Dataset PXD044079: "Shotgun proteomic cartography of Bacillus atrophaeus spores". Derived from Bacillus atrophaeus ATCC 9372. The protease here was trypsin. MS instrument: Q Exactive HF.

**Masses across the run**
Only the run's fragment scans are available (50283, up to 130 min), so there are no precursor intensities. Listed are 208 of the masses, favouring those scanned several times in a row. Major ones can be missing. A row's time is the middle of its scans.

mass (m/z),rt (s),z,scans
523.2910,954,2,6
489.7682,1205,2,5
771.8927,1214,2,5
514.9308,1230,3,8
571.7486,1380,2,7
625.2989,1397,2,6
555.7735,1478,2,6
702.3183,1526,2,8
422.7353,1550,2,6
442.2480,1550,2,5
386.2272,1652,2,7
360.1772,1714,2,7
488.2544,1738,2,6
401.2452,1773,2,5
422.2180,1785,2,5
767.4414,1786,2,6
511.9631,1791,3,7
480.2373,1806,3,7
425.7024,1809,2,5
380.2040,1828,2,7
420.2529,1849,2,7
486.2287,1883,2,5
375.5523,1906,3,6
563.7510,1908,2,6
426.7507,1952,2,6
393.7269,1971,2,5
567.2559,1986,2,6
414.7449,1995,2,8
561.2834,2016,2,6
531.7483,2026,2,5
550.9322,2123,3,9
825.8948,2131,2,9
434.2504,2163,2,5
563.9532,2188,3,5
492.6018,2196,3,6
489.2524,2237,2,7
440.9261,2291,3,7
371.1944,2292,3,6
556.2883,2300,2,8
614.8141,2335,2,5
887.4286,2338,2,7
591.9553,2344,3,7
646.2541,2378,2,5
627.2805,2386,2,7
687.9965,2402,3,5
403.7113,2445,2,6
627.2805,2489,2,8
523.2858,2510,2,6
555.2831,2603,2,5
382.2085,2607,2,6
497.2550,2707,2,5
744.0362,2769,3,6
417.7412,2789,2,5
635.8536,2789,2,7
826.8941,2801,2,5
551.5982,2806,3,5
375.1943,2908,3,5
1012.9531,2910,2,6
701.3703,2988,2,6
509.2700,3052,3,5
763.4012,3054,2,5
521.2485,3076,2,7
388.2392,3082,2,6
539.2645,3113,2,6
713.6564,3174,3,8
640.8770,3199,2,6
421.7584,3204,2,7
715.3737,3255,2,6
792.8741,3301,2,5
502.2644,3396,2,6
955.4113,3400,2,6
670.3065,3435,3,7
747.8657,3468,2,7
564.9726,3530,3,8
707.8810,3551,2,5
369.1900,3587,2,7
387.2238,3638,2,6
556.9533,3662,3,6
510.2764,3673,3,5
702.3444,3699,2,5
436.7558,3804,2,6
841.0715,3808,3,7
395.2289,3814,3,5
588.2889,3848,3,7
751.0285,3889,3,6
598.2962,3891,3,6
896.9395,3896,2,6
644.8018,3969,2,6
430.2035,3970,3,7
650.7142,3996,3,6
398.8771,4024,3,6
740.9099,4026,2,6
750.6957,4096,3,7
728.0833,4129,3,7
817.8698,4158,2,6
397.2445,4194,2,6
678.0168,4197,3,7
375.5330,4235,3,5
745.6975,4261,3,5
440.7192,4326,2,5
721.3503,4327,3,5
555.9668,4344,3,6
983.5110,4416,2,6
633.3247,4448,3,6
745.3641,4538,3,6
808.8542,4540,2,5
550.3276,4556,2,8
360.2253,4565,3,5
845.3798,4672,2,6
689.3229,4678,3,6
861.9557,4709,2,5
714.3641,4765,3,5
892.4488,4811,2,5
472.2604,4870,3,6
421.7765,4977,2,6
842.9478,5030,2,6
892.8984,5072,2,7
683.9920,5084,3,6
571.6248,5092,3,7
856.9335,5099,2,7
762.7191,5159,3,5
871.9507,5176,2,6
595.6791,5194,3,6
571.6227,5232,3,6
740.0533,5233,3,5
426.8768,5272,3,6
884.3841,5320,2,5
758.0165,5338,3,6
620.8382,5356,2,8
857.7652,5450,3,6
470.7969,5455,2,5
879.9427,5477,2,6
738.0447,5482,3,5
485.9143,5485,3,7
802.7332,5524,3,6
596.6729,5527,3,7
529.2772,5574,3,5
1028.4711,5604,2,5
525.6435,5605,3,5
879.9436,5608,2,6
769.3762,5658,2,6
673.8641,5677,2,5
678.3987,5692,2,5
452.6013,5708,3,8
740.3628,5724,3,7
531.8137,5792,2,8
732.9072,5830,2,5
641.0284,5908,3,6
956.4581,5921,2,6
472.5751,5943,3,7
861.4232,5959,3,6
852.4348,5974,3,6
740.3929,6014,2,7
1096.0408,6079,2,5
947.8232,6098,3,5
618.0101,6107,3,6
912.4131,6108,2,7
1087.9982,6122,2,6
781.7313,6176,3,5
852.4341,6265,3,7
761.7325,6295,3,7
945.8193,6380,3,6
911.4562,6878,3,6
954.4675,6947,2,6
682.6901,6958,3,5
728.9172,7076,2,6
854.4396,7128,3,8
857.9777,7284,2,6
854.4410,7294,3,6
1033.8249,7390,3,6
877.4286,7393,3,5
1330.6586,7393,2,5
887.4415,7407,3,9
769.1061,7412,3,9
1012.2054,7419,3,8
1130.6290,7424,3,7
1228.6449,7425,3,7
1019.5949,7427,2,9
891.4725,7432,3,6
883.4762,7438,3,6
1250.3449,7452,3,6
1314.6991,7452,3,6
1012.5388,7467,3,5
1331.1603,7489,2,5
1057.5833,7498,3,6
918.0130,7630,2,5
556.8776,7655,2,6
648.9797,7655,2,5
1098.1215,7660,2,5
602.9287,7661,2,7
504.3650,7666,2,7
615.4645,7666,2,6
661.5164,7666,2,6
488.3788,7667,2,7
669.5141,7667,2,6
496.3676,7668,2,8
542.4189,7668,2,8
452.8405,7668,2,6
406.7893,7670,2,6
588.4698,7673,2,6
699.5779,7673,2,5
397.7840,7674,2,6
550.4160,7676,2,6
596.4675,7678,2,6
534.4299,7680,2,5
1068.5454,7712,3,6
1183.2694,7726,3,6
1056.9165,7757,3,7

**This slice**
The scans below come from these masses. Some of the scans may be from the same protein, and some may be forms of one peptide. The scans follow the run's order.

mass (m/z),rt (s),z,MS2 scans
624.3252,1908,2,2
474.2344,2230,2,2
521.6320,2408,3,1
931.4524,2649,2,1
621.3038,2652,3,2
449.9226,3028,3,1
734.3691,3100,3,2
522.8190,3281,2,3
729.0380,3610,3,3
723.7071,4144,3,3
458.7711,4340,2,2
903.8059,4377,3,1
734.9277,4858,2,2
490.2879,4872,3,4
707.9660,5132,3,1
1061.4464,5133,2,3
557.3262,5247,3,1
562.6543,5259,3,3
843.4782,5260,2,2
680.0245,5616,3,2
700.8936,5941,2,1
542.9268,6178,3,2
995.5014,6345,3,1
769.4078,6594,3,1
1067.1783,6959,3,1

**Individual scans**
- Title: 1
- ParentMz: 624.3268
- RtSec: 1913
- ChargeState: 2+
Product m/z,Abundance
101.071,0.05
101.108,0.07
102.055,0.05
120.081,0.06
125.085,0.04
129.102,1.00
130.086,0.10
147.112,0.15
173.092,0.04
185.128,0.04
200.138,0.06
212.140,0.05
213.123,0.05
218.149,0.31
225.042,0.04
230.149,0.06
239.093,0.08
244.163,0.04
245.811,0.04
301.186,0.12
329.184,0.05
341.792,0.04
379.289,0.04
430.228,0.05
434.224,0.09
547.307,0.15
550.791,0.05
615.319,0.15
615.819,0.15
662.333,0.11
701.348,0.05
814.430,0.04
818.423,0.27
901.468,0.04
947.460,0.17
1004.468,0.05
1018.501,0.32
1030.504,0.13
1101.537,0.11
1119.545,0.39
Peak labels:
147.112 y1 +K
218.149 y2 +A
434.224 y4 +SE
547.307 y5 +L
662.333 y6 +D
818.423 y8 +GV
947.460 y9 +E
1018.501 y10 +A
1119.545 y11 +T
230.149 b2 +KT
301.186 b3 +A
430.228 b4 +E
701.348 b7 +GVD
814.430 b8 +L
901.468 b9 +S
1030.504 b10 +E
1101.537 b11 +A
129.102 y1-H2O
130.086 y1-NH3
200.138 y2-H2O
329.184 y3-H2O
212.140 b2-H2O
213.123 b2-NH3
101.108 a1
615.319 prec-H2O^2+
615.819 prec-NH3^2+
173.092 int(TA)
102.055 Imm-E
Leading candidate: KTAEGVDLSEAK, probability 99%
Source protein: Electron transfer flavoprotein subunit alpha (BATR1942_12020, A0ABM5LZP2)

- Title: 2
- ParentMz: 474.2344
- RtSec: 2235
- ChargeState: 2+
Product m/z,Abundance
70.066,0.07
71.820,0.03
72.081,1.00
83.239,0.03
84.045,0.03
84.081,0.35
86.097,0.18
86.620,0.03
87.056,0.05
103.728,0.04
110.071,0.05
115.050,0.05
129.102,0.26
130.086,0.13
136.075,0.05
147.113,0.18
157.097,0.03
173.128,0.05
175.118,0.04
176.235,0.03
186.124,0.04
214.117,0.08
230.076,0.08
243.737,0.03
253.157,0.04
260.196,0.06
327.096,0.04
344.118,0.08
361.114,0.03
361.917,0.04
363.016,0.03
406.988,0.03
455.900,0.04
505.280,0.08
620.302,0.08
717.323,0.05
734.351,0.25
Peak labels:
147.113 y1 +K
260.196 y2 +I
505.280 y4 +NM
620.302 y5 +D
734.351 y6 +N
115.050 b2 +GG
214.117 b3 +V
129.102 y1-H2O
130.086 y1-NH3
717.323 y6-NH3
87.056 a2
186.124 a3
157.097 int(GV)
230.076 int(ND)
344.118 int(NDN)
361.114 int(DNM)
72.081 Imm-V
84.081 Imm-K-NH3
86.097 Imm-L/I
Leading candidate: GGVNDNMIK, probability 99%
Source protein: RNA-binding protein (BATR1942_11145, A0ABM5LZD7)

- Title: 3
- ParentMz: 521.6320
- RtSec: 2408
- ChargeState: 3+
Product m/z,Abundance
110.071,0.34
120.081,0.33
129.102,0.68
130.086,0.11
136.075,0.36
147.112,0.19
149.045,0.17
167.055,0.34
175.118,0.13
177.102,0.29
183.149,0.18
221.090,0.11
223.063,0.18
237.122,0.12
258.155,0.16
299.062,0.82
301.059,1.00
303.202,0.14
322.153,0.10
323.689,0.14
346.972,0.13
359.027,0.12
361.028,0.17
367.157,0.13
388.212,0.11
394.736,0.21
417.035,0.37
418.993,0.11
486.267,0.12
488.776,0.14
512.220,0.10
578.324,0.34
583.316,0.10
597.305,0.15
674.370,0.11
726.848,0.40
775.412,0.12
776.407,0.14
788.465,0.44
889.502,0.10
Peak labels:
147.112 y1 +K
303.202 y3 +VG
578.324 y5 +FQ
788.465 y7 +PI
394.736 y7^2+
889.502 y8 +T
674.370 b6
775.412 b7 +T
388.212 b7^2+
129.102 y1-H2O
130.086 y1-NH3
486.267 int(PIFQ)
110.071 Imm-H
120.081 Imm-F
Leading candidate: SKAHHLTPIFQVGK, probability 90%
Source protein: RNA-binding protein (BATR1942_11145, A0ABM5LZD7)

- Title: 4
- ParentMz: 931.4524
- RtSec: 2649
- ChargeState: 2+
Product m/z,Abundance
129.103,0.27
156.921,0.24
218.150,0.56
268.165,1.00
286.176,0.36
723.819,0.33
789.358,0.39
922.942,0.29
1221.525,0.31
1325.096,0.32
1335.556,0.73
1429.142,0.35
Peak labels:
218.150 y2 +AK
1221.525 y10
286.176 b3 +VSV
129.103 y1-H2O
723.819 y12-NH3^2+
268.165 b3-H2O
922.942 prec-NH3^2+
Leading candidate: VSVLQNC(cam)EQDKDEVAK, probability 60% or anything else, probability 40%
Source protein: RNA-binding protein (BATR1942_11145, A0ABM5LZD7), if the peptide is right

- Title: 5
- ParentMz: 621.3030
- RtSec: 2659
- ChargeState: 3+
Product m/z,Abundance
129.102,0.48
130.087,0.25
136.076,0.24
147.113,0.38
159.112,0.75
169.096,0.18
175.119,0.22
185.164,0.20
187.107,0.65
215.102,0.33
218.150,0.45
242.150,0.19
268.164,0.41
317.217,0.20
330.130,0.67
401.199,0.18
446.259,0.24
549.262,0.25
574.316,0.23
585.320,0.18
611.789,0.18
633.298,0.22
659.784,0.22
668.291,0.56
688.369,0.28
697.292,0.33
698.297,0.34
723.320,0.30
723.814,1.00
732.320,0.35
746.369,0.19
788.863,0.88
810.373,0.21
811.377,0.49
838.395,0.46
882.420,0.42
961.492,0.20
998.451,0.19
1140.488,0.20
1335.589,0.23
Peak labels:
147.113 y1 +K
218.150 y2 +A
317.217 y3 +V
159.112 y3^2+
446.259 y4 +E
1335.589 y11
668.291 y11^2+
732.320 y12^2+ +Q
788.863 y13^2+ +L
838.395 y14^2+ +V
187.107 b2 +VS
129.102 y1-H2O
130.087 y1-NH3
659.784 y11-NH3^2+
723.320 y12-H2O^2+
723.814 y12-NH3^2+
169.096 b2-H2O
268.164 b3-H2O
242.150 int(LQ)
Leading candidate: VSVLQNC(cam)EQDKDEVAK, probability 99%
Source protein: RNA-binding protein (BATR1942_11145, A0ABM5LZD7)

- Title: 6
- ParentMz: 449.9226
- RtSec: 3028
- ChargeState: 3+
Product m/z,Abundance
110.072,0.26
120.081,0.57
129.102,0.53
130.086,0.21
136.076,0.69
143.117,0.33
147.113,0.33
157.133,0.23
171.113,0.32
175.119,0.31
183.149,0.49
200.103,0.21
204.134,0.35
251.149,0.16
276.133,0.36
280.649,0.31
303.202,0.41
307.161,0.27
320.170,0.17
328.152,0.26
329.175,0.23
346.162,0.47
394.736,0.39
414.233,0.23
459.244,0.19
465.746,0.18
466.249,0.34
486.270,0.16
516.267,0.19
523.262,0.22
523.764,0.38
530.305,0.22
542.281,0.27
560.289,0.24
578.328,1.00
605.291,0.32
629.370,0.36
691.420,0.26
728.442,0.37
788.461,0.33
Against scan 3, this peptide measures about 215.13 Da lighter. The peaks in common include that scan's y1, y3, y5, y7 and y7^2+. Shifted by that mass, divided by the ion's charge: that scan's b6 to 459.244 (b4 here), b7 to 560.289 (b5 here), b7^2+ to 280.649 (b5^2+ here).
Peak labels:
147.113 y1 +K
204.134 y2 +G
303.202 y3 +V
578.328 y5 +FQ
691.420 y6 +I
788.461 y7 +P
394.736 y7^2+
346.162 b3 +AHH
459.244 b4 +L
560.289 b5 +T
280.649 b5^2+
329.175 b6^2+ +P
129.102 y1-H2O
130.086 y1-NH3
414.233 y4-NH3
328.152 b3-H2O
542.281 b5-H2O
320.170 b6-H2O^2+
251.149 int(HL)
276.133 int(FQ)
486.270 int(PIFQ)
110.072 Imm-H
120.081 Imm-F
Leading candidate: AHHLTPIFQVGK, probability 99%
Source protein: RNA-binding protein (BATR1942_11145, A0ABM5LZD7)

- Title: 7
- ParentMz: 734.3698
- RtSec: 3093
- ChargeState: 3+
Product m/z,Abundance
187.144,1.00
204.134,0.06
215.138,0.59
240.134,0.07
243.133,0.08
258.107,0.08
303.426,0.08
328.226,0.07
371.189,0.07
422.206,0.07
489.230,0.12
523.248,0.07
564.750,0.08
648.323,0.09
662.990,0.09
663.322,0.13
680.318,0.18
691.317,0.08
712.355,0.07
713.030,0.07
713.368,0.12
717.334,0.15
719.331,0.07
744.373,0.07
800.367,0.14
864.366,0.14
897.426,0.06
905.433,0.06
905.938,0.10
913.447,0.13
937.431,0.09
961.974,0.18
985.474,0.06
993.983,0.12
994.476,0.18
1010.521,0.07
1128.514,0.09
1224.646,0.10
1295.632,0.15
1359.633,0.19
Peak labels:
204.134 y2 +GK
422.206 y4 +AM(ox)
523.248 y5 +T
717.334 y7 +GH
864.366 y8 +M(ox)
489.230 y9^2+ +I
1359.633 y13
680.318 y13^2+
744.373 y14^2+ +K
937.431 y17^2+ +EQE
993.983 y18^2+ +I
662.990 y18^3+
215.138 b2 +TI
328.226 b3 +I
1224.646 b11
1295.632 y13-CH4SO
648.323 y13-CH4SO^2+
800.367 y15-NH3^2+
985.474 y18-NH3^2+
187.144 a2
243.133 int(IE)
258.107 int(EQ)
371.189 int(IEQ)
663.322 y18^3+ isotope
994.476 y18^2+ isotope
Leading candidate: TIIEQEKPDAVIM(ox)GHTAM(ox)GK, probability 99%
Source protein: Electron transfer flavoprotein subunit alpha (BATR1942_12020, A0ABM5LZP2)

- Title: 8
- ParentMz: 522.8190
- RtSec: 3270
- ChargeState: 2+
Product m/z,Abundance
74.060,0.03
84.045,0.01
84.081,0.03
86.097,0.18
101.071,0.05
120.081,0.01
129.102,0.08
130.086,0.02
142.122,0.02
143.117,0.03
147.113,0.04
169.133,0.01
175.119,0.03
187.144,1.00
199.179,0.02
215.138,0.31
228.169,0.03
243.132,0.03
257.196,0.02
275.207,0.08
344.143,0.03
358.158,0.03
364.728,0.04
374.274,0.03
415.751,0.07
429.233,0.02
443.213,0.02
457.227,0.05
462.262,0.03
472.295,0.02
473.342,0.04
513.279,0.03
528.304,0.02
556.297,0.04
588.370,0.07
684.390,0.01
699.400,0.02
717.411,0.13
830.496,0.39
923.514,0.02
Peak labels:
147.113 y1 +K
275.207 y2 +K
374.274 y3 +V
473.342 y4 +V
588.370 y5 +D
717.411 y6 +E
830.496 y7 +I
415.751 y7^2+
472.295 y8^2+ +I
215.138 b2 +TI
129.102 y1-H2O
130.086 y1-NH3
257.196 y2-H2O
699.400 y6-H2O
74.060 a1
187.144 a2
228.169 int(VK)
243.132 int(IE)
344.143 int(EDV)
358.158 int(IED)
443.213 int(EDVV)
457.227 int(IEDV)
84.045 Imm-E-H2O
84.081 Imm-K-NH3
86.097 Imm-L/I
Leading candidate: TIIEDVVKK, probability 99%
Source protein: Electron transfer flavoprotein subunit alpha (BATR1942_12020, A0ABM5LZP2)

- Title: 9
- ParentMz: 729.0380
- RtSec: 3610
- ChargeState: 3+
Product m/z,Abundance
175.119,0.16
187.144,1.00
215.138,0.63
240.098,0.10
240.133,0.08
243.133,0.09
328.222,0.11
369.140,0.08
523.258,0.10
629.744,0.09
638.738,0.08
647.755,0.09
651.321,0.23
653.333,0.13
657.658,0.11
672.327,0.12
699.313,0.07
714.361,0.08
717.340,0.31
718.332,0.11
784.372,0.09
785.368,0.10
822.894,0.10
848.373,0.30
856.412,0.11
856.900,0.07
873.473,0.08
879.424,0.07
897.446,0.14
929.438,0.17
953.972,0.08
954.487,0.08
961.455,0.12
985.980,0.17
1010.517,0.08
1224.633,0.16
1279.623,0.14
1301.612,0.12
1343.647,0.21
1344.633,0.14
Compared with scan 7, the neutral mass is about 16.00 Da lighter. The peaks in common include that scan's b2, b3, b11, y5 and y7. Moved by the same mass, divided by the ion's charge: scan 7's y8 to 848.373, y13 to 1343.647, y13^2+ to 672.327, y17^2+ to 929.438, y18^2+ to 985.980.
Peak labels:
523.258 y5
717.340 y7 +GH
848.373 y8 +M
961.455 y9 +I
1343.647 y13
672.327 y13^2+
929.438 y17^2+
985.980 y18^2+ +I
657.658 y18^3+
215.138 b2 +TI
328.222 b3 +I
714.361 b6 +EQE
1224.633 b11
653.333 y7-CH4SO
699.313 y7-H2O
784.372 y8-CH4SO
856.412 y16-NH3^2+
897.446 y17-CH4SO^2+
187.144 a2
243.133 int(IE)
Leading candidate: TIIEQEKPDAVIMGHTAM(ox)GK, probability 90%
Source protein: Electron transfer flavoprotein subunit alpha (BATR1942_12020, A0ABM5LZP2)

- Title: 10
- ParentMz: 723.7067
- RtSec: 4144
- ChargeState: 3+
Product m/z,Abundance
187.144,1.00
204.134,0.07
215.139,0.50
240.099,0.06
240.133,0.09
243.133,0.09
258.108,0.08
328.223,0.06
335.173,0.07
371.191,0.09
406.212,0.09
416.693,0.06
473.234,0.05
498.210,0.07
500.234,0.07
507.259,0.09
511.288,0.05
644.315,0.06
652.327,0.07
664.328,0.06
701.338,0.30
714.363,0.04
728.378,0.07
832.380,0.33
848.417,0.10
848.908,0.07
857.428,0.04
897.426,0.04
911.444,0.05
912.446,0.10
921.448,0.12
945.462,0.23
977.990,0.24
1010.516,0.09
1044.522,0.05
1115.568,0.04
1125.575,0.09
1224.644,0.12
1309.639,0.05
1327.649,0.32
Relative to scan 9, the neutral mass is about 15.99 Da lighter. Shared peaks include scan 9's b2, b3, b6 and b11. Moved by the same mass: that scan's y5 to 507.259, y7 to 701.338, y8 to 832.380, y9 to 945.462, y13 to 1327.649.
Peak labels:
204.134 y2 +GK
335.173 y3 +M
406.212 y4 +A
507.259 y5 +T
644.315 y6 +H
701.338 y7 +G
832.380 y8 +M
416.693 y8^2+
945.462 y9 +I
473.234 y9^2+
1044.522 y10 +V
1115.568 y11 +A
1327.649 y13 +PD
664.328 y13^2+
728.378 y14^2+ +K
921.448 y17^2+ +EQE
977.990 y18^2+ +I
652.327 y18^3+
215.139 b2 +TI
328.223 b3 +I
714.363 b6 +EQE
1125.575 b10
1224.644 b11 +V
1309.639 y13-H2O
848.417 y16-NH3^2+
912.446 y17-H2O^2+
187.144 a2
240.099 int(EQ-H2O)
243.133 int(IE)
258.108 int(EQ)
371.191 int(IEQ)
500.234 int(IEQE)
Leading candidate: TIIEQEKPDAVIMGHTAMGK, probability 99%
Source protein: Electron transfer flavoprotein subunit alpha (BATR1942_12020, A0ABM5LZP2)

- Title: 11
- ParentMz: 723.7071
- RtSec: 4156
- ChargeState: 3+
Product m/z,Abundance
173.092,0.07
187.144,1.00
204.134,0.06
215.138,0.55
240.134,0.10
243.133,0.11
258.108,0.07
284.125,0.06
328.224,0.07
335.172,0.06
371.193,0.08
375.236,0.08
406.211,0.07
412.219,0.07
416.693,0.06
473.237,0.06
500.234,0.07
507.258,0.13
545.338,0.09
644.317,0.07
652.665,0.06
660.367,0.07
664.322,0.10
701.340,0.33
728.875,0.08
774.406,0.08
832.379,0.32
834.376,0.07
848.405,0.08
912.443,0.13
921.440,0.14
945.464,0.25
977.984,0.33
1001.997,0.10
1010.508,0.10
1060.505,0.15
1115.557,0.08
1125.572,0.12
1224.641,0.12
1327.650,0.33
The same precursor as scan 10 and at about the same time. The peaks in common include that scan's y8^2+, y9, y9^2+, y11, y13, y13^2+, y17^2+ and y18^2+.
Peak labels:
204.134 y2 +GK
335.172 y3 +M
406.211 y4 +A
507.258 y5 +T
644.317 y6 +H
701.340 y7 +G
832.379 y8 +M
416.693 y8^2+
945.464 y9 +I
473.237 y9^2+
1115.557 y11 +AV
1327.650 y13 +PD
664.322 y13^2+
921.440 y17^2+
977.984 y18^2+ +I
215.138 b2 +TI
328.224 b3 +I
1125.572 b10
1224.641 b11 +V
848.405 y16-NH3^2+
912.443 y17-H2O^2+
660.367 b12-H2O^2+
187.144 a2
173.092 int(TA)
243.133 int(IE)
258.108 int(EQ)
284.125 int(PDA)
371.193 int(IEQ)
412.219 int(KPDA)
500.234 int(IEQE)
Leading candidate: TIIEQEKPDAVIMGHTAMGK, probability 99%
Source protein: Electron transfer flavoprotein subunit alpha (BATR1942_12020, A0ABM5LZP2)

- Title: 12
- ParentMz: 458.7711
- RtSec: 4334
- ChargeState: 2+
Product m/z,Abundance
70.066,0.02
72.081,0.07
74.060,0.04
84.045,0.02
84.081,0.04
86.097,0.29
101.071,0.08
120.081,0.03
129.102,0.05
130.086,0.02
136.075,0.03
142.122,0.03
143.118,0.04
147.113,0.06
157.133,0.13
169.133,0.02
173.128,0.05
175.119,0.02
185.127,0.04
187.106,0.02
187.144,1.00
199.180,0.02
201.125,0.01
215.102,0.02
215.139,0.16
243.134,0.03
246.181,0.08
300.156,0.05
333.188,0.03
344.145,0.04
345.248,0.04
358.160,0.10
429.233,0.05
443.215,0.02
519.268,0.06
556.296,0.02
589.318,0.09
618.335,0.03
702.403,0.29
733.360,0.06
Compared with scan 8, this peptide measures about 128.10 Da lighter. The peaks in common include scan 8's b2 and y1. Shifted by that mass: scan 8's y3 to 246.181 (y2 here), y4 to 345.248 (y3 here), y6 to 589.318 (y5 here), y7 to 702.403 (y6 here).
Peak labels:
147.113 y1 +K
246.181 y2 +V
345.248 y3 +V
589.318 y5 +ED
702.403 y6 +I
215.139 b2 +TI
129.102 y1-H2O
130.086 y1-NH3
74.060 a1
187.144 a2
187.106 int(DV-CO)
215.102 int(DV)
243.134 int(IE)
344.145 int(EDV)
358.160 int(IED)
443.215 int(EDVV)
72.081 Imm-V
84.045 Imm-E-H2O
84.081 Imm-K-NH3
86.097 Imm-L/I
Leading candidate: TIIEDVVK, probability 99%
Source protein: Electron transfer flavoprotein subunit alpha (BATR1942_12020, A0ABM5LZP2)
Apparently also in the isolation window: ALDVWGTR (2+), giving y1 175.119, b2 185.127, b3 300.156, y3 333.188, y4 519.268, y5 618.335, y6 733.360

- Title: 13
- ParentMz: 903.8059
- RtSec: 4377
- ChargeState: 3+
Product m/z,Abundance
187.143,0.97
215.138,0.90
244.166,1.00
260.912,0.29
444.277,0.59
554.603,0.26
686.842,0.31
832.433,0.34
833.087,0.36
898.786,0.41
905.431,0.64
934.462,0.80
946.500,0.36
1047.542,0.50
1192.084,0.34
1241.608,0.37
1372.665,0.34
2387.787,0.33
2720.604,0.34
Relative to scan 11, this peptide measures about 540.30 Da heavier. Recurring here: scan 11's b2. Moved by the same mass, divided by the ion's charge: scan 11's y4 to 946.500 (y9 here), y5 to 1047.542 (y10 here), y8 to 1372.665 (y13 here), y8^2+ to 686.842 (y13^2+ here), y13^2+ to 934.462 (y18^2+ here).
Peak labels:
244.166 y2 +PK
444.277 y4 +LS
946.500 y9
1047.542 y10 +T
1241.608 y12 +GH
1372.665 y13 +M
686.842 y13^2+
934.462 y18^2+
215.138 b2 +TI
187.143 a2
Leading candidate: TIIEQEKPDAVIMGHTAMGKDLSPK, probability 90%
Source protein: Electron transfer flavoprotein subunit alpha (BATR1942_12020, A0ABM5LZP2)

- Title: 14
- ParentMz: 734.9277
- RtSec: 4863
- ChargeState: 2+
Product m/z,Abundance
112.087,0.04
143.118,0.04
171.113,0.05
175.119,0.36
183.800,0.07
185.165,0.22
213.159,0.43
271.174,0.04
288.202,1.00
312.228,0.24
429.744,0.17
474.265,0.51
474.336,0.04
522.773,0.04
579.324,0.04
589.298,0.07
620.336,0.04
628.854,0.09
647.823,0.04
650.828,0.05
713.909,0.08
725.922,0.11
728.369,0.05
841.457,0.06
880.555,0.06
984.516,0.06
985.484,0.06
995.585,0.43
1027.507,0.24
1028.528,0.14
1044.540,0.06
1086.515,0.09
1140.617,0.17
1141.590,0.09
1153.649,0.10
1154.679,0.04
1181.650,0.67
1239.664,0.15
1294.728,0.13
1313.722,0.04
Peak labels:
175.119 y1 +R
288.202 y2 +L
474.265 y4 +GE
589.298 y5 +D
429.744 y7^2+ +IR
1044.540 y9 +GE
522.773 y9^2+
628.854 y11^2+ +VL
213.159 b2 +VI
312.228 b3 +V
880.555 b8
995.585 b9 +D
1181.650 b11 +GE
1294.728 b12 +L
271.174 y2-NH3
728.369 y6-NH3
841.457 y7-NH3
1027.507 y9-NH3
1239.664 y11-NH3
620.336 y11-NH3^2+
185.165 a2
1153.649 a11
725.922 prec-H2O^2+
143.118 int(LG-CO)
171.113 int(LG)
112.087 Imm-R-NH3
Leading candidate: VIVLGEIRDGELR, probability 99%
Source protein: Electron transfer flavoprotein subunit alpha (BATR1942_12020, A0ABM5LZP2)

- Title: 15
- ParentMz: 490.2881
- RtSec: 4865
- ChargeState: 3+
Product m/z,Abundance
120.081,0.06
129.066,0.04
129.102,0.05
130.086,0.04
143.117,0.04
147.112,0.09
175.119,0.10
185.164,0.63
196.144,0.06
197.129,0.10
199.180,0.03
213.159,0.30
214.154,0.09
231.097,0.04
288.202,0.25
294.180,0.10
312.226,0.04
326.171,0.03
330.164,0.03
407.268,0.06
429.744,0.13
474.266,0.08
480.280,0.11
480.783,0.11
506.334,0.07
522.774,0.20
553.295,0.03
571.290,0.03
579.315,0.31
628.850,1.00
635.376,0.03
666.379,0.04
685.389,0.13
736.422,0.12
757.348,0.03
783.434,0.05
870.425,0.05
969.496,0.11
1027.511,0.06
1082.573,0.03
Same neutral mass as scan 14, in a different charge state and at about the same time. Shared peaks include that scan's b2, b3, y1, y2, y4, y7^2+, y9^2+ and y11^2+.
Peak labels:
175.119 y1 +R
288.202 y2 +L
474.266 y4 +GE
429.744 y7^2+ +IRD
522.774 y9^2+ +GE
579.315 y10^2+ +L
628.850 y11^2+ +V
685.389 y12^2+ +I
213.159 b2 +VI
312.226 b3 +V
1027.511 y9-NH3
185.164 a2
Leading candidate: VIVLGEIRDGELR, probability 99%
Source protein: Electron transfer flavoprotein subunit alpha (BATR1942_12020, A0ABM5LZP2)

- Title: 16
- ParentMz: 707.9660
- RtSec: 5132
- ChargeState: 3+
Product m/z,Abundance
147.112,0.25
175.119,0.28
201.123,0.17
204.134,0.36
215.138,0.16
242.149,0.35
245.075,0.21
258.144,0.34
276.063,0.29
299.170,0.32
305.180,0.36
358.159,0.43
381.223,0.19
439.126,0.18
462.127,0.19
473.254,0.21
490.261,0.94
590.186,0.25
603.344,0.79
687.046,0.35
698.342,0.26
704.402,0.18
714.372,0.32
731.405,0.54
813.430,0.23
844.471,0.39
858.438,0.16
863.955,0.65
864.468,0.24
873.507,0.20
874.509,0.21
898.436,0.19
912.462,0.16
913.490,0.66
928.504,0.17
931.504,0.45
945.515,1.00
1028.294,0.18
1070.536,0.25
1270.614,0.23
Peak labels:
147.112 y1 +K
204.134 y2 +G
305.180 y3 +T
490.261 y5 +GQ
603.344 y6 +I
731.405 y7 +Q
590.186 b6
714.372 y7-NH3
299.170 int(QIG)
439.126 int(DYC(cam))
462.127 int(C(cam)DAD)
Leading candidate: GAC(cam)DADYC(cam)DYSLQIGQTGK, probability 99%
Source protein: Electron transfer flavoprotein subunit alpha (BATR1942_12020, A0ABM5LZP2)

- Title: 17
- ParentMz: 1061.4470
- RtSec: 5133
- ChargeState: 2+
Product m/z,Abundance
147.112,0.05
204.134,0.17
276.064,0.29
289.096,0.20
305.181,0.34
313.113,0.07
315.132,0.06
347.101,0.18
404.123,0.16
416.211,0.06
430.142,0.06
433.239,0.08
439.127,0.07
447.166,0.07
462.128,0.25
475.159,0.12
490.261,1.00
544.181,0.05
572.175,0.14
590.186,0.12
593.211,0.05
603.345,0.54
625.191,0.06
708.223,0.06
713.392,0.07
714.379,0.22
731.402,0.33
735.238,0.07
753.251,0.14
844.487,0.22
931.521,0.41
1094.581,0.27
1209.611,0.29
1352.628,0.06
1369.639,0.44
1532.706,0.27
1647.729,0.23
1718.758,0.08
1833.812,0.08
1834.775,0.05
Same neutral mass as scan 16, in a different charge state and at about the same time. The peaks in common include scan 16's b6, y1, y2, y3, y5, y6 and y7.
Peak labels:
147.112 y1 +K
204.134 y2 +G
305.181 y3 +T
433.239 y4 +Q
490.261 y5 +G
603.345 y6 +I
731.402 y7 +Q
844.487 y8 +L
931.521 y9 +S
1094.581 y10 +Y
1209.611 y11 +D
1369.639 y12 +C(cam)
1532.706 y13 +Y
1647.729 y14 +D
1718.758 y15 +A
289.096 b3 +GAC(cam)
404.123 b4 +D
475.159 b5 +A
590.186 b6 +D
753.251 b7 +Y
416.211 y4-NH3
713.392 y7-H2O
714.379 y7-NH3
572.175 b6-H2O
735.238 b7-H2O
447.166 a5
276.064 int(C(cam)D)
347.101 int(AC(cam)D)
439.127 int(DYC(cam))
462.128 int(C(cam)DAD)
Leading candidate: GAC(cam)DADYC(cam)DYSLQIGQTGK, probability 99%
Source protein: Electron transfer flavoprotein subunit alpha (BATR1942_12020, A0ABM5LZP2)

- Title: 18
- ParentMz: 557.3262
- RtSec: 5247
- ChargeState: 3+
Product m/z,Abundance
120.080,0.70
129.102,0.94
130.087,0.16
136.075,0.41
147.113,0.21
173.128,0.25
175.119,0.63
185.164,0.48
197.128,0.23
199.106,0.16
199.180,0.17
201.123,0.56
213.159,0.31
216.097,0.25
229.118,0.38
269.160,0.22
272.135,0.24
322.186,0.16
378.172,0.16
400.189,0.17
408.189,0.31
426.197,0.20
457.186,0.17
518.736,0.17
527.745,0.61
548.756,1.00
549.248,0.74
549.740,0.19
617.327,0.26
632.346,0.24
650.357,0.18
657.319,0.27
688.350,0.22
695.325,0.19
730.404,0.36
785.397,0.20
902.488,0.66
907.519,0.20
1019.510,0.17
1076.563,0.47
Peak labels:
147.113 y1 +K
907.519 y8
322.186 b3 +AHL
650.357 b6 +VQT
129.102 y1-H2O
130.087 y1-NH3
632.346 b6-H2O
136.075 Imm-Y
Leading candidate: AHLVQTIGNTIVLYK, probability 90%
Source protein: RNA-binding protein (BATR1942_11145, A0ABM5LZD7)

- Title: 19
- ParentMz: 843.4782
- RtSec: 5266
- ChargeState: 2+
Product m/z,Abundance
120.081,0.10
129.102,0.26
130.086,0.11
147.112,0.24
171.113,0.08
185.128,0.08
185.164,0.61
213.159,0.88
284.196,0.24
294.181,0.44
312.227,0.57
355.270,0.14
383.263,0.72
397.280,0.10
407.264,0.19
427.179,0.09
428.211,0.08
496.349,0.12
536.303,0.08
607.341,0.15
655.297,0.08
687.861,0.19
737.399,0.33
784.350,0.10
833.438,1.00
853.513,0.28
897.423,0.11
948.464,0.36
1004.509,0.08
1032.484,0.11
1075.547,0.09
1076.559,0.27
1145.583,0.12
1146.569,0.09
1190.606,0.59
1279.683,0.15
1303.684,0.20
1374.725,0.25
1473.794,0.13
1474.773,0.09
Peak labels:
147.112 y1 +K
294.181 y2 +F
407.264 y3 +I
536.303 y4 +E
607.341 y5 +A
833.438 y7 +PE
948.464 y8 +D
1076.559 y9 +K
1190.606 y10 +N
1303.684 y11 +I
1374.725 y12 +A
687.861 y12^2+
1473.794 y13 +V
737.399 y13^2+
213.159 b2 +VI
312.227 b3 +V
383.263 b4 +A
496.349 b5 +I
853.513 b8 +NKD
1279.683 b12
129.102 y1-H2O
130.086 y1-NH3
185.164 a2
355.270 a4
171.113 int(VA)
185.128 int(AI)
284.196 int(IVA)
397.280 int(IVAI)
427.179 int(PEAE)
120.081 Imm-F
Leading candidate: VIVAINKDPEAEIFK, probability 99%
Source protein: Electron transfer flavoprotein subunit alpha (BATR1942_12020, A0ABM5LZP2)

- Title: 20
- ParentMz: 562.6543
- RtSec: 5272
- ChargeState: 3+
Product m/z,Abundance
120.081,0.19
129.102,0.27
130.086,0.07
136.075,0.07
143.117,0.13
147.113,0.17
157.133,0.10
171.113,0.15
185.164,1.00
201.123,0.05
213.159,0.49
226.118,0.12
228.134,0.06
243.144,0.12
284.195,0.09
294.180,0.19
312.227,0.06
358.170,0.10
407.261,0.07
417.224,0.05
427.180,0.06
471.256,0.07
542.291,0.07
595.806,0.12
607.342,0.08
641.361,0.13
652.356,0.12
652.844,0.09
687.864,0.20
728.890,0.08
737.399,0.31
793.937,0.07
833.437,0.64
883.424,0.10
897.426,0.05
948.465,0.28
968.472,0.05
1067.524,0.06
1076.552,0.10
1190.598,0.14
The same neutral mass as scan 19, at another charge and at about the same time. The peaks in common include scan 19's y3, y5, y7, y8, y9, y10, y12^2+ and y13^2+.
Peak labels:
147.113 y1 +K
294.180 y2 +F
407.261 y3 +I
607.342 y5 +AE
833.437 y7 +PE
417.224 y7^2+
948.465 y8 +D
1076.552 y9 +K
1190.598 y10 +N
595.806 y10^2+
687.864 y12^2+ +AI
737.399 y13^2+ +V
793.937 y14^2+ +I
213.159 b2 +VI
312.227 b3 +V
129.102 y1-H2O
130.086 y1-NH3
728.890 y13-NH3^2+
185.164 a2
143.117 int(VA-CO)
171.113 int(VA)
228.134 int(IN)
243.144 int(NK)
284.195 int(IVA)
358.170 int(NKD)
427.180 int(PEAE)
471.256 int(INKD)
120.081 Imm-F
Leading candidate: VIVAINKDPEAEIFK, probability 99%
Source protein: Electron transfer flavoprotein subunit alpha (BATR1942_12020, A0ABM5LZP2)

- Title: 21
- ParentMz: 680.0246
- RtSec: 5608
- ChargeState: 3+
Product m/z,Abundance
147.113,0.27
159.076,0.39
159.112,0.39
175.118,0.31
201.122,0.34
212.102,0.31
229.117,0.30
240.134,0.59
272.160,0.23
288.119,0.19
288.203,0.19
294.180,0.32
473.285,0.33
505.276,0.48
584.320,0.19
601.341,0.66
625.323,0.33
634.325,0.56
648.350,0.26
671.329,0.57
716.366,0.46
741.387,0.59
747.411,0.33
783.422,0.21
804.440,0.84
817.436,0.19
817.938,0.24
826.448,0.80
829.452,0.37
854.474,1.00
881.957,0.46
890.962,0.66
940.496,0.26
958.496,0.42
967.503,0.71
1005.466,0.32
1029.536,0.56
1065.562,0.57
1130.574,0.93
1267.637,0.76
Peak labels:
175.118 y1 +R
473.285 y4 +GIQ
601.341 y5 +Q
716.366 y6 +D
829.452 y7 +L
958.496 y8 +E
1029.536 y9 +A
1130.574 y10 +T
1267.637 y11 +H
634.325 y11^2+
747.411 y13^2+ +LI
826.448 y15^2+ +SA
890.962 y16^2+ +E
940.496 y17^2+ +V
159.076 b2 +AS
505.276 b10^2+
584.320 y5-NH3
625.323 y11-H2O^2+
817.436 y15-H2O^2+
817.938 y15-NH3^2+
881.957 y16-H2O^2+
240.134 b3-H2O
201.122 int(VE-CO)
229.117 int(VE)
272.160 int(SAL)
288.119 int(ESA)
Leading candidate: ASVESALIHTAELDQGIQR, probability 99%
Source protein: Membrane endopeptidase (BATR1942_10750, A0ABM5LYW7)

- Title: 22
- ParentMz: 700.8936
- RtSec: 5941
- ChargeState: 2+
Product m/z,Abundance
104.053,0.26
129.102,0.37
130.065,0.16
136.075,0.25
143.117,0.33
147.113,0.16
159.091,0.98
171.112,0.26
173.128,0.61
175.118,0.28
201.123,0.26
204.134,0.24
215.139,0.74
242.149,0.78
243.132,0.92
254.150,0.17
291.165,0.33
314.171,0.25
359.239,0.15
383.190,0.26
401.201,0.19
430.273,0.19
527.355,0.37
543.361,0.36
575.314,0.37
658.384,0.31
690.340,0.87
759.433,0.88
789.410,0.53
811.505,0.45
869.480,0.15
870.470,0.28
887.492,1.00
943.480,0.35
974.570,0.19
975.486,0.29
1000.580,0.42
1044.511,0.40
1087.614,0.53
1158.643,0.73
Peak labels:
175.118 y1 +R
359.239 y3 +AL
430.273 y4 +A
543.361 y5 +L
658.384 y6 +D
759.433 y7 +T
887.492 y8 +Q
1000.580 y9 +L
1087.614 y10 +S
1158.643 y11 +A
243.132 b2 +IE
314.171 b3 +A
401.201 b4 +S
869.480 y8-H2O
870.470 y8-NH3
383.190 b4-H2O
215.139 a2
173.128 int(SL-CO)
201.123 int(SL)
242.149 int(LQ)
Leading candidate: IEASLQTDLAALR, probability 99%
Source protein: Membrane endopeptidase (BATR1942_10750, A0ABM5LYW7)

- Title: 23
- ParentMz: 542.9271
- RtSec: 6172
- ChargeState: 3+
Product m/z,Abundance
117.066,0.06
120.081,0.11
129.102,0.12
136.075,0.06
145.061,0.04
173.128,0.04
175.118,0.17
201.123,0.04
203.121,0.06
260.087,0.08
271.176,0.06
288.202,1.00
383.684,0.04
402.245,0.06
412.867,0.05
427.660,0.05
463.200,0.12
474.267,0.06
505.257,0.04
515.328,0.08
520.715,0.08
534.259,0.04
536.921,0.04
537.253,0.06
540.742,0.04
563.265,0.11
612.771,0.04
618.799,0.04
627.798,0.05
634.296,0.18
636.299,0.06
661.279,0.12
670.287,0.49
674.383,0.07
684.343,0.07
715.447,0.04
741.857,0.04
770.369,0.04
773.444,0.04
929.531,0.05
Peak labels:
175.118 y1 +R
288.202 y2 +L
474.267 y4 +AD
674.383 y6 +SI
773.444 y7 +V
627.798 y11^2+
684.343 y12^2+ +I
741.857 y13^2+ +D
770.369 y14^2+ +G
145.061 b2 +SG
260.087 b3 +D
271.176 y2-NH3
618.799 y11-H2O^2+
117.066 a2
536.921 prec-H2O^3+
537.253 prec-NH3^3+
173.128 int(SI-CO)
201.123 int(SI)
Leading candidate: SGDIESVQVSIADLR + a calcium ion in place of two protons (+37.947 Da) (site open), probability 90%
Source protein: Electron transfer flavoprotein subunit alpha (BATR1942_12020, A0ABM5LZP2)

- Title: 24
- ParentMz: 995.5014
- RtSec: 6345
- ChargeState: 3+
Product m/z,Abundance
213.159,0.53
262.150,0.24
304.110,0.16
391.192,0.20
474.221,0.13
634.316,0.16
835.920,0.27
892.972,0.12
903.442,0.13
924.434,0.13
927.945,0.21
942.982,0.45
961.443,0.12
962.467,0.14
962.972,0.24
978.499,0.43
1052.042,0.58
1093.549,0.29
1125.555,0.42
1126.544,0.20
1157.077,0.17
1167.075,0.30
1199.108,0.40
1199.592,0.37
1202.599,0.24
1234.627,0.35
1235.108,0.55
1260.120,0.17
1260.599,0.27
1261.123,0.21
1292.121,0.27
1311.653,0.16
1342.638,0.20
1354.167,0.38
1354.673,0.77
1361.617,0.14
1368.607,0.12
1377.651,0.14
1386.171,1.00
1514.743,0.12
Peak labels:
262.150 y2 +SR
391.192 y3 +E
634.316 y5 +KD
1514.743 y13
835.920 y14^2+ +R
942.982 y16^2+ +TI
978.499 y17^2+ +A
1052.042 y18^2+ +F
1125.555 y19^2+ +M(ox)
1199.108 y20^2+ +F
1234.627 y21^2+ +A
1292.121 y22^2+ +D
1342.638 y23^2+ +T
1386.171 y24^2+ +S
213.159 b2 +VI
1260.120 y22-CH4SO^2+
1354.167 y24-CH4SO^2+
1377.651 y24-NH3^2+
1167.075 b21-NH3^2+
304.110 int(STD)
1354.673 y24-CH4SO^2+ isotope
Leading candidate: VISTDAFM(ox)FATIRPNNIEALEKDESR isolated at M+1, probability 99%
Source protein: Electron transfer flavoprotein subunit alpha (BATR1942_12020, A0ABM5LZP2)

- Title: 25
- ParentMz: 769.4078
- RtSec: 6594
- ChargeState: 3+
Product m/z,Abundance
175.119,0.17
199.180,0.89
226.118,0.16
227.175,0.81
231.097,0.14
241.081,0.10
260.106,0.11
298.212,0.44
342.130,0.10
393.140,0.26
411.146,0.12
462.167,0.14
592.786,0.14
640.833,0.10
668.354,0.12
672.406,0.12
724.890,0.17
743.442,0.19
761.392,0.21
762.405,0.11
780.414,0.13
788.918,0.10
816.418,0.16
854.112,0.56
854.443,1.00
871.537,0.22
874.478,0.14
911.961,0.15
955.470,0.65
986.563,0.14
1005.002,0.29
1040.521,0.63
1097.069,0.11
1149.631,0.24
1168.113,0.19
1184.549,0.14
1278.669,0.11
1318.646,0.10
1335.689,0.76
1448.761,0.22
Peak labels:
175.119 y1 +R
672.406 y6
743.442 y7 +A
871.537 y8 +K
986.563 y9 +D
1149.631 y10 +Y
1278.669 y11 +E
1335.689 y12 +G
668.354 y12^2+
1448.761 y13 +I
724.890 y13^2+
788.918 y14^2+ +Q
854.443 y15^2+ +M
911.961 y16^2+ +D
955.470 y17^2+ +S
1005.002 y18^2+ +V
1040.521 y19^2+ +A
1097.069 y20^2+ +L
227.175 b2 +IL
298.212 b3 +A
780.414 y14-NH3^2+
199.180 a2
260.106 int(MQ)
462.167 int(SDMQ)
Leading candidate: ILAVSDMQIGEYDKAAALLER, probability 99%
Source protein: Membrane endopeptidase (BATR1942_10750, A0ABM5LYW7)

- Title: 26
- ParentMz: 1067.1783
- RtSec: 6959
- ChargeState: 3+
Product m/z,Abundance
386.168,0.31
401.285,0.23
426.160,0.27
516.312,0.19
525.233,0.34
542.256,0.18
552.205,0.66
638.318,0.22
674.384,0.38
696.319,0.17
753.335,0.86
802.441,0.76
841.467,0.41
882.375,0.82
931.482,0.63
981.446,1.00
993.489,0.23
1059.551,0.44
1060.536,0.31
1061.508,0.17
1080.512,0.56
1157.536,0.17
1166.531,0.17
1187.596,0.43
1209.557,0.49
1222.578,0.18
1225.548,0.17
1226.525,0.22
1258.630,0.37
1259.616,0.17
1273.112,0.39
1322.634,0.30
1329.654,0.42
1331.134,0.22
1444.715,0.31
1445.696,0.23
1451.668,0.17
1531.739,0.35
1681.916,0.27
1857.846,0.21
Peak labels:
401.285 y3 +LLR
516.312 y4 +D
674.384 y6 +SA
802.441 y8 +GA
931.482 y9 +E
1059.551 y10 +Q
1187.596 y11 +Q
1258.630 y12 +A
1444.715 y14 +GE
1531.739 y15 +S
1225.548 b10
1157.536 y22-NH3^2+
1331.134 y25-H2O^2+
386.168 int(QQE)
Leading candidate: LYQDGQYEEVSELLSGEAQQEGASADLLR isolated at M+1, probability 90%
Source protein: Membrane endopeptidase (BATR1942_10750, A0ABM5LYW7)

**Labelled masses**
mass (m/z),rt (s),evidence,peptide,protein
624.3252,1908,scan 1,KTAEGVDLSEAK,Electron transfer flavoprotein subunit alpha (A0ABM5LZP2)
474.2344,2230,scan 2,GGVNDNMIK,RNA-binding protein (A0ABM5LZD7)
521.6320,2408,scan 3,SKAHHLTPIFQVGK,RNA-binding protein (A0ABM5LZD7)
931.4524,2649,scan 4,VSVLQNC(cam)EQDKDEVAK (uncertain),"RNA-binding protein (A0ABM5LZD7), if the peptide is right"
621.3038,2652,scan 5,VSVLQNC(cam)EQDKDEVAK,RNA-binding protein (A0ABM5LZD7)
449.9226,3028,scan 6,AHHLTPIFQVGK,RNA-binding protein (A0ABM5LZD7)
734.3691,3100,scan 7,TIIEQEKPDAVIM(ox)GHTAM(ox)GK,Electron transfer flavoprotein subunit alpha (A0ABM5LZP2)
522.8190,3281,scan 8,TIIEDVVKK,Electron transfer flavoprotein subunit alpha (A0ABM5LZP2)
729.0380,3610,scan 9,TIIEQEKPDAVIMGHTAM(ox)GK,Electron transfer flavoprotein subunit alpha (A0ABM5LZP2)
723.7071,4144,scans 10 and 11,TIIEQEKPDAVIMGHTAMGK,Electron transfer flavoprotein subunit alpha (A0ABM5LZP2)
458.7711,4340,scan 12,TIIEDVVK,Electron transfer flavoprotein subunit alpha (A0ABM5LZP2)
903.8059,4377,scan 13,TIIEQEKPDAVIMGHTAMGKDLSPK,Electron transfer flavoprotein subunit alpha (A0ABM5LZP2)
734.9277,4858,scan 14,VIVLGEIRDGELR,Electron transfer flavoprotein subunit alpha (A0ABM5LZP2)
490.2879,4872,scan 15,VIVLGEIRDGELR,Electron transfer flavoprotein subunit alpha (A0ABM5LZP2)
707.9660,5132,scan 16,GAC(cam)DADYC(cam)DYSLQIGQTGK,Electron transfer flavoprotein subunit alpha (A0ABM5LZP2)
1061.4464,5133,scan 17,GAC(cam)DADYC(cam)DYSLQIGQTGK,Electron transfer flavoprotein subunit alpha (A0ABM5LZP2)
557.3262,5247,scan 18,AHLVQTIGNTIVLYK,RNA-binding protein (A0ABM5LZD7)
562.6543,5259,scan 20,VIVAINKDPEAEIFK,Electron transfer flavoprotein subunit alpha (A0ABM5LZP2)
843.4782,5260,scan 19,VIVAINKDPEAEIFK,Electron transfer flavoprotein subunit alpha (A0ABM5LZP2)
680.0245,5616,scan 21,ASVESALIHTAELDQGIQR,Membrane endopeptidase (A0ABM5LYW7)
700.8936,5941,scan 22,IEASLQTDLAALR,Membrane endopeptidase (A0ABM5LYW7)
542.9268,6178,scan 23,SGDIESVQVSIADLR + a calcium ion in place of two protons (+37.947 Da) (site open),Electron transfer flavoprotein subunit alpha (A0ABM5LZP2)
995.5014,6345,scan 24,VISTDAFM(ox)FATIRPNNIEALEKDESR isolated at M+1,Electron transfer flavoprotein subunit alpha (A0ABM5LZP2)
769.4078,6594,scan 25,ILAVSDMQIGEYDKAAALLER,Membrane endopeptidase (A0ABM5LYW7)
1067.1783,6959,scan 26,LYQDGQYEEVSELLSGEAQQEGASADLLR isolated at M+1,Membrane endopeptidase (A0ABM5LYW7)

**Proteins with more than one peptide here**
- Scans 1, 7, 8, 9, 10, 11, 12, 13, 14, 15, 16, 17, 19, 20, 23 and 24: 10 peptides of Electron transfer flavoprotein subunit alpha (BATR1942_12020, A0ABM5LZP2). These scans cover residues 5-17, 82-106, 144-204, 238-256 and 283-297 of its 325 residues.
- Scans 2, 3, 5, 6 and 18: 5 peptides of RNA-binding protein (BATR1942_11145, A0ABM5LZD7). These scans cover residues 12-34, 48-63 and 71-85 of its 96 residues. Scan 4 may belong here too.
- Scans 21, 22, 25 and 26: 4 peptides of Membrane endopeptidase (BATR1942_10750, A0ABM5LYW7). These scans cover residues 110-141 and 406-455 of its 511 residues.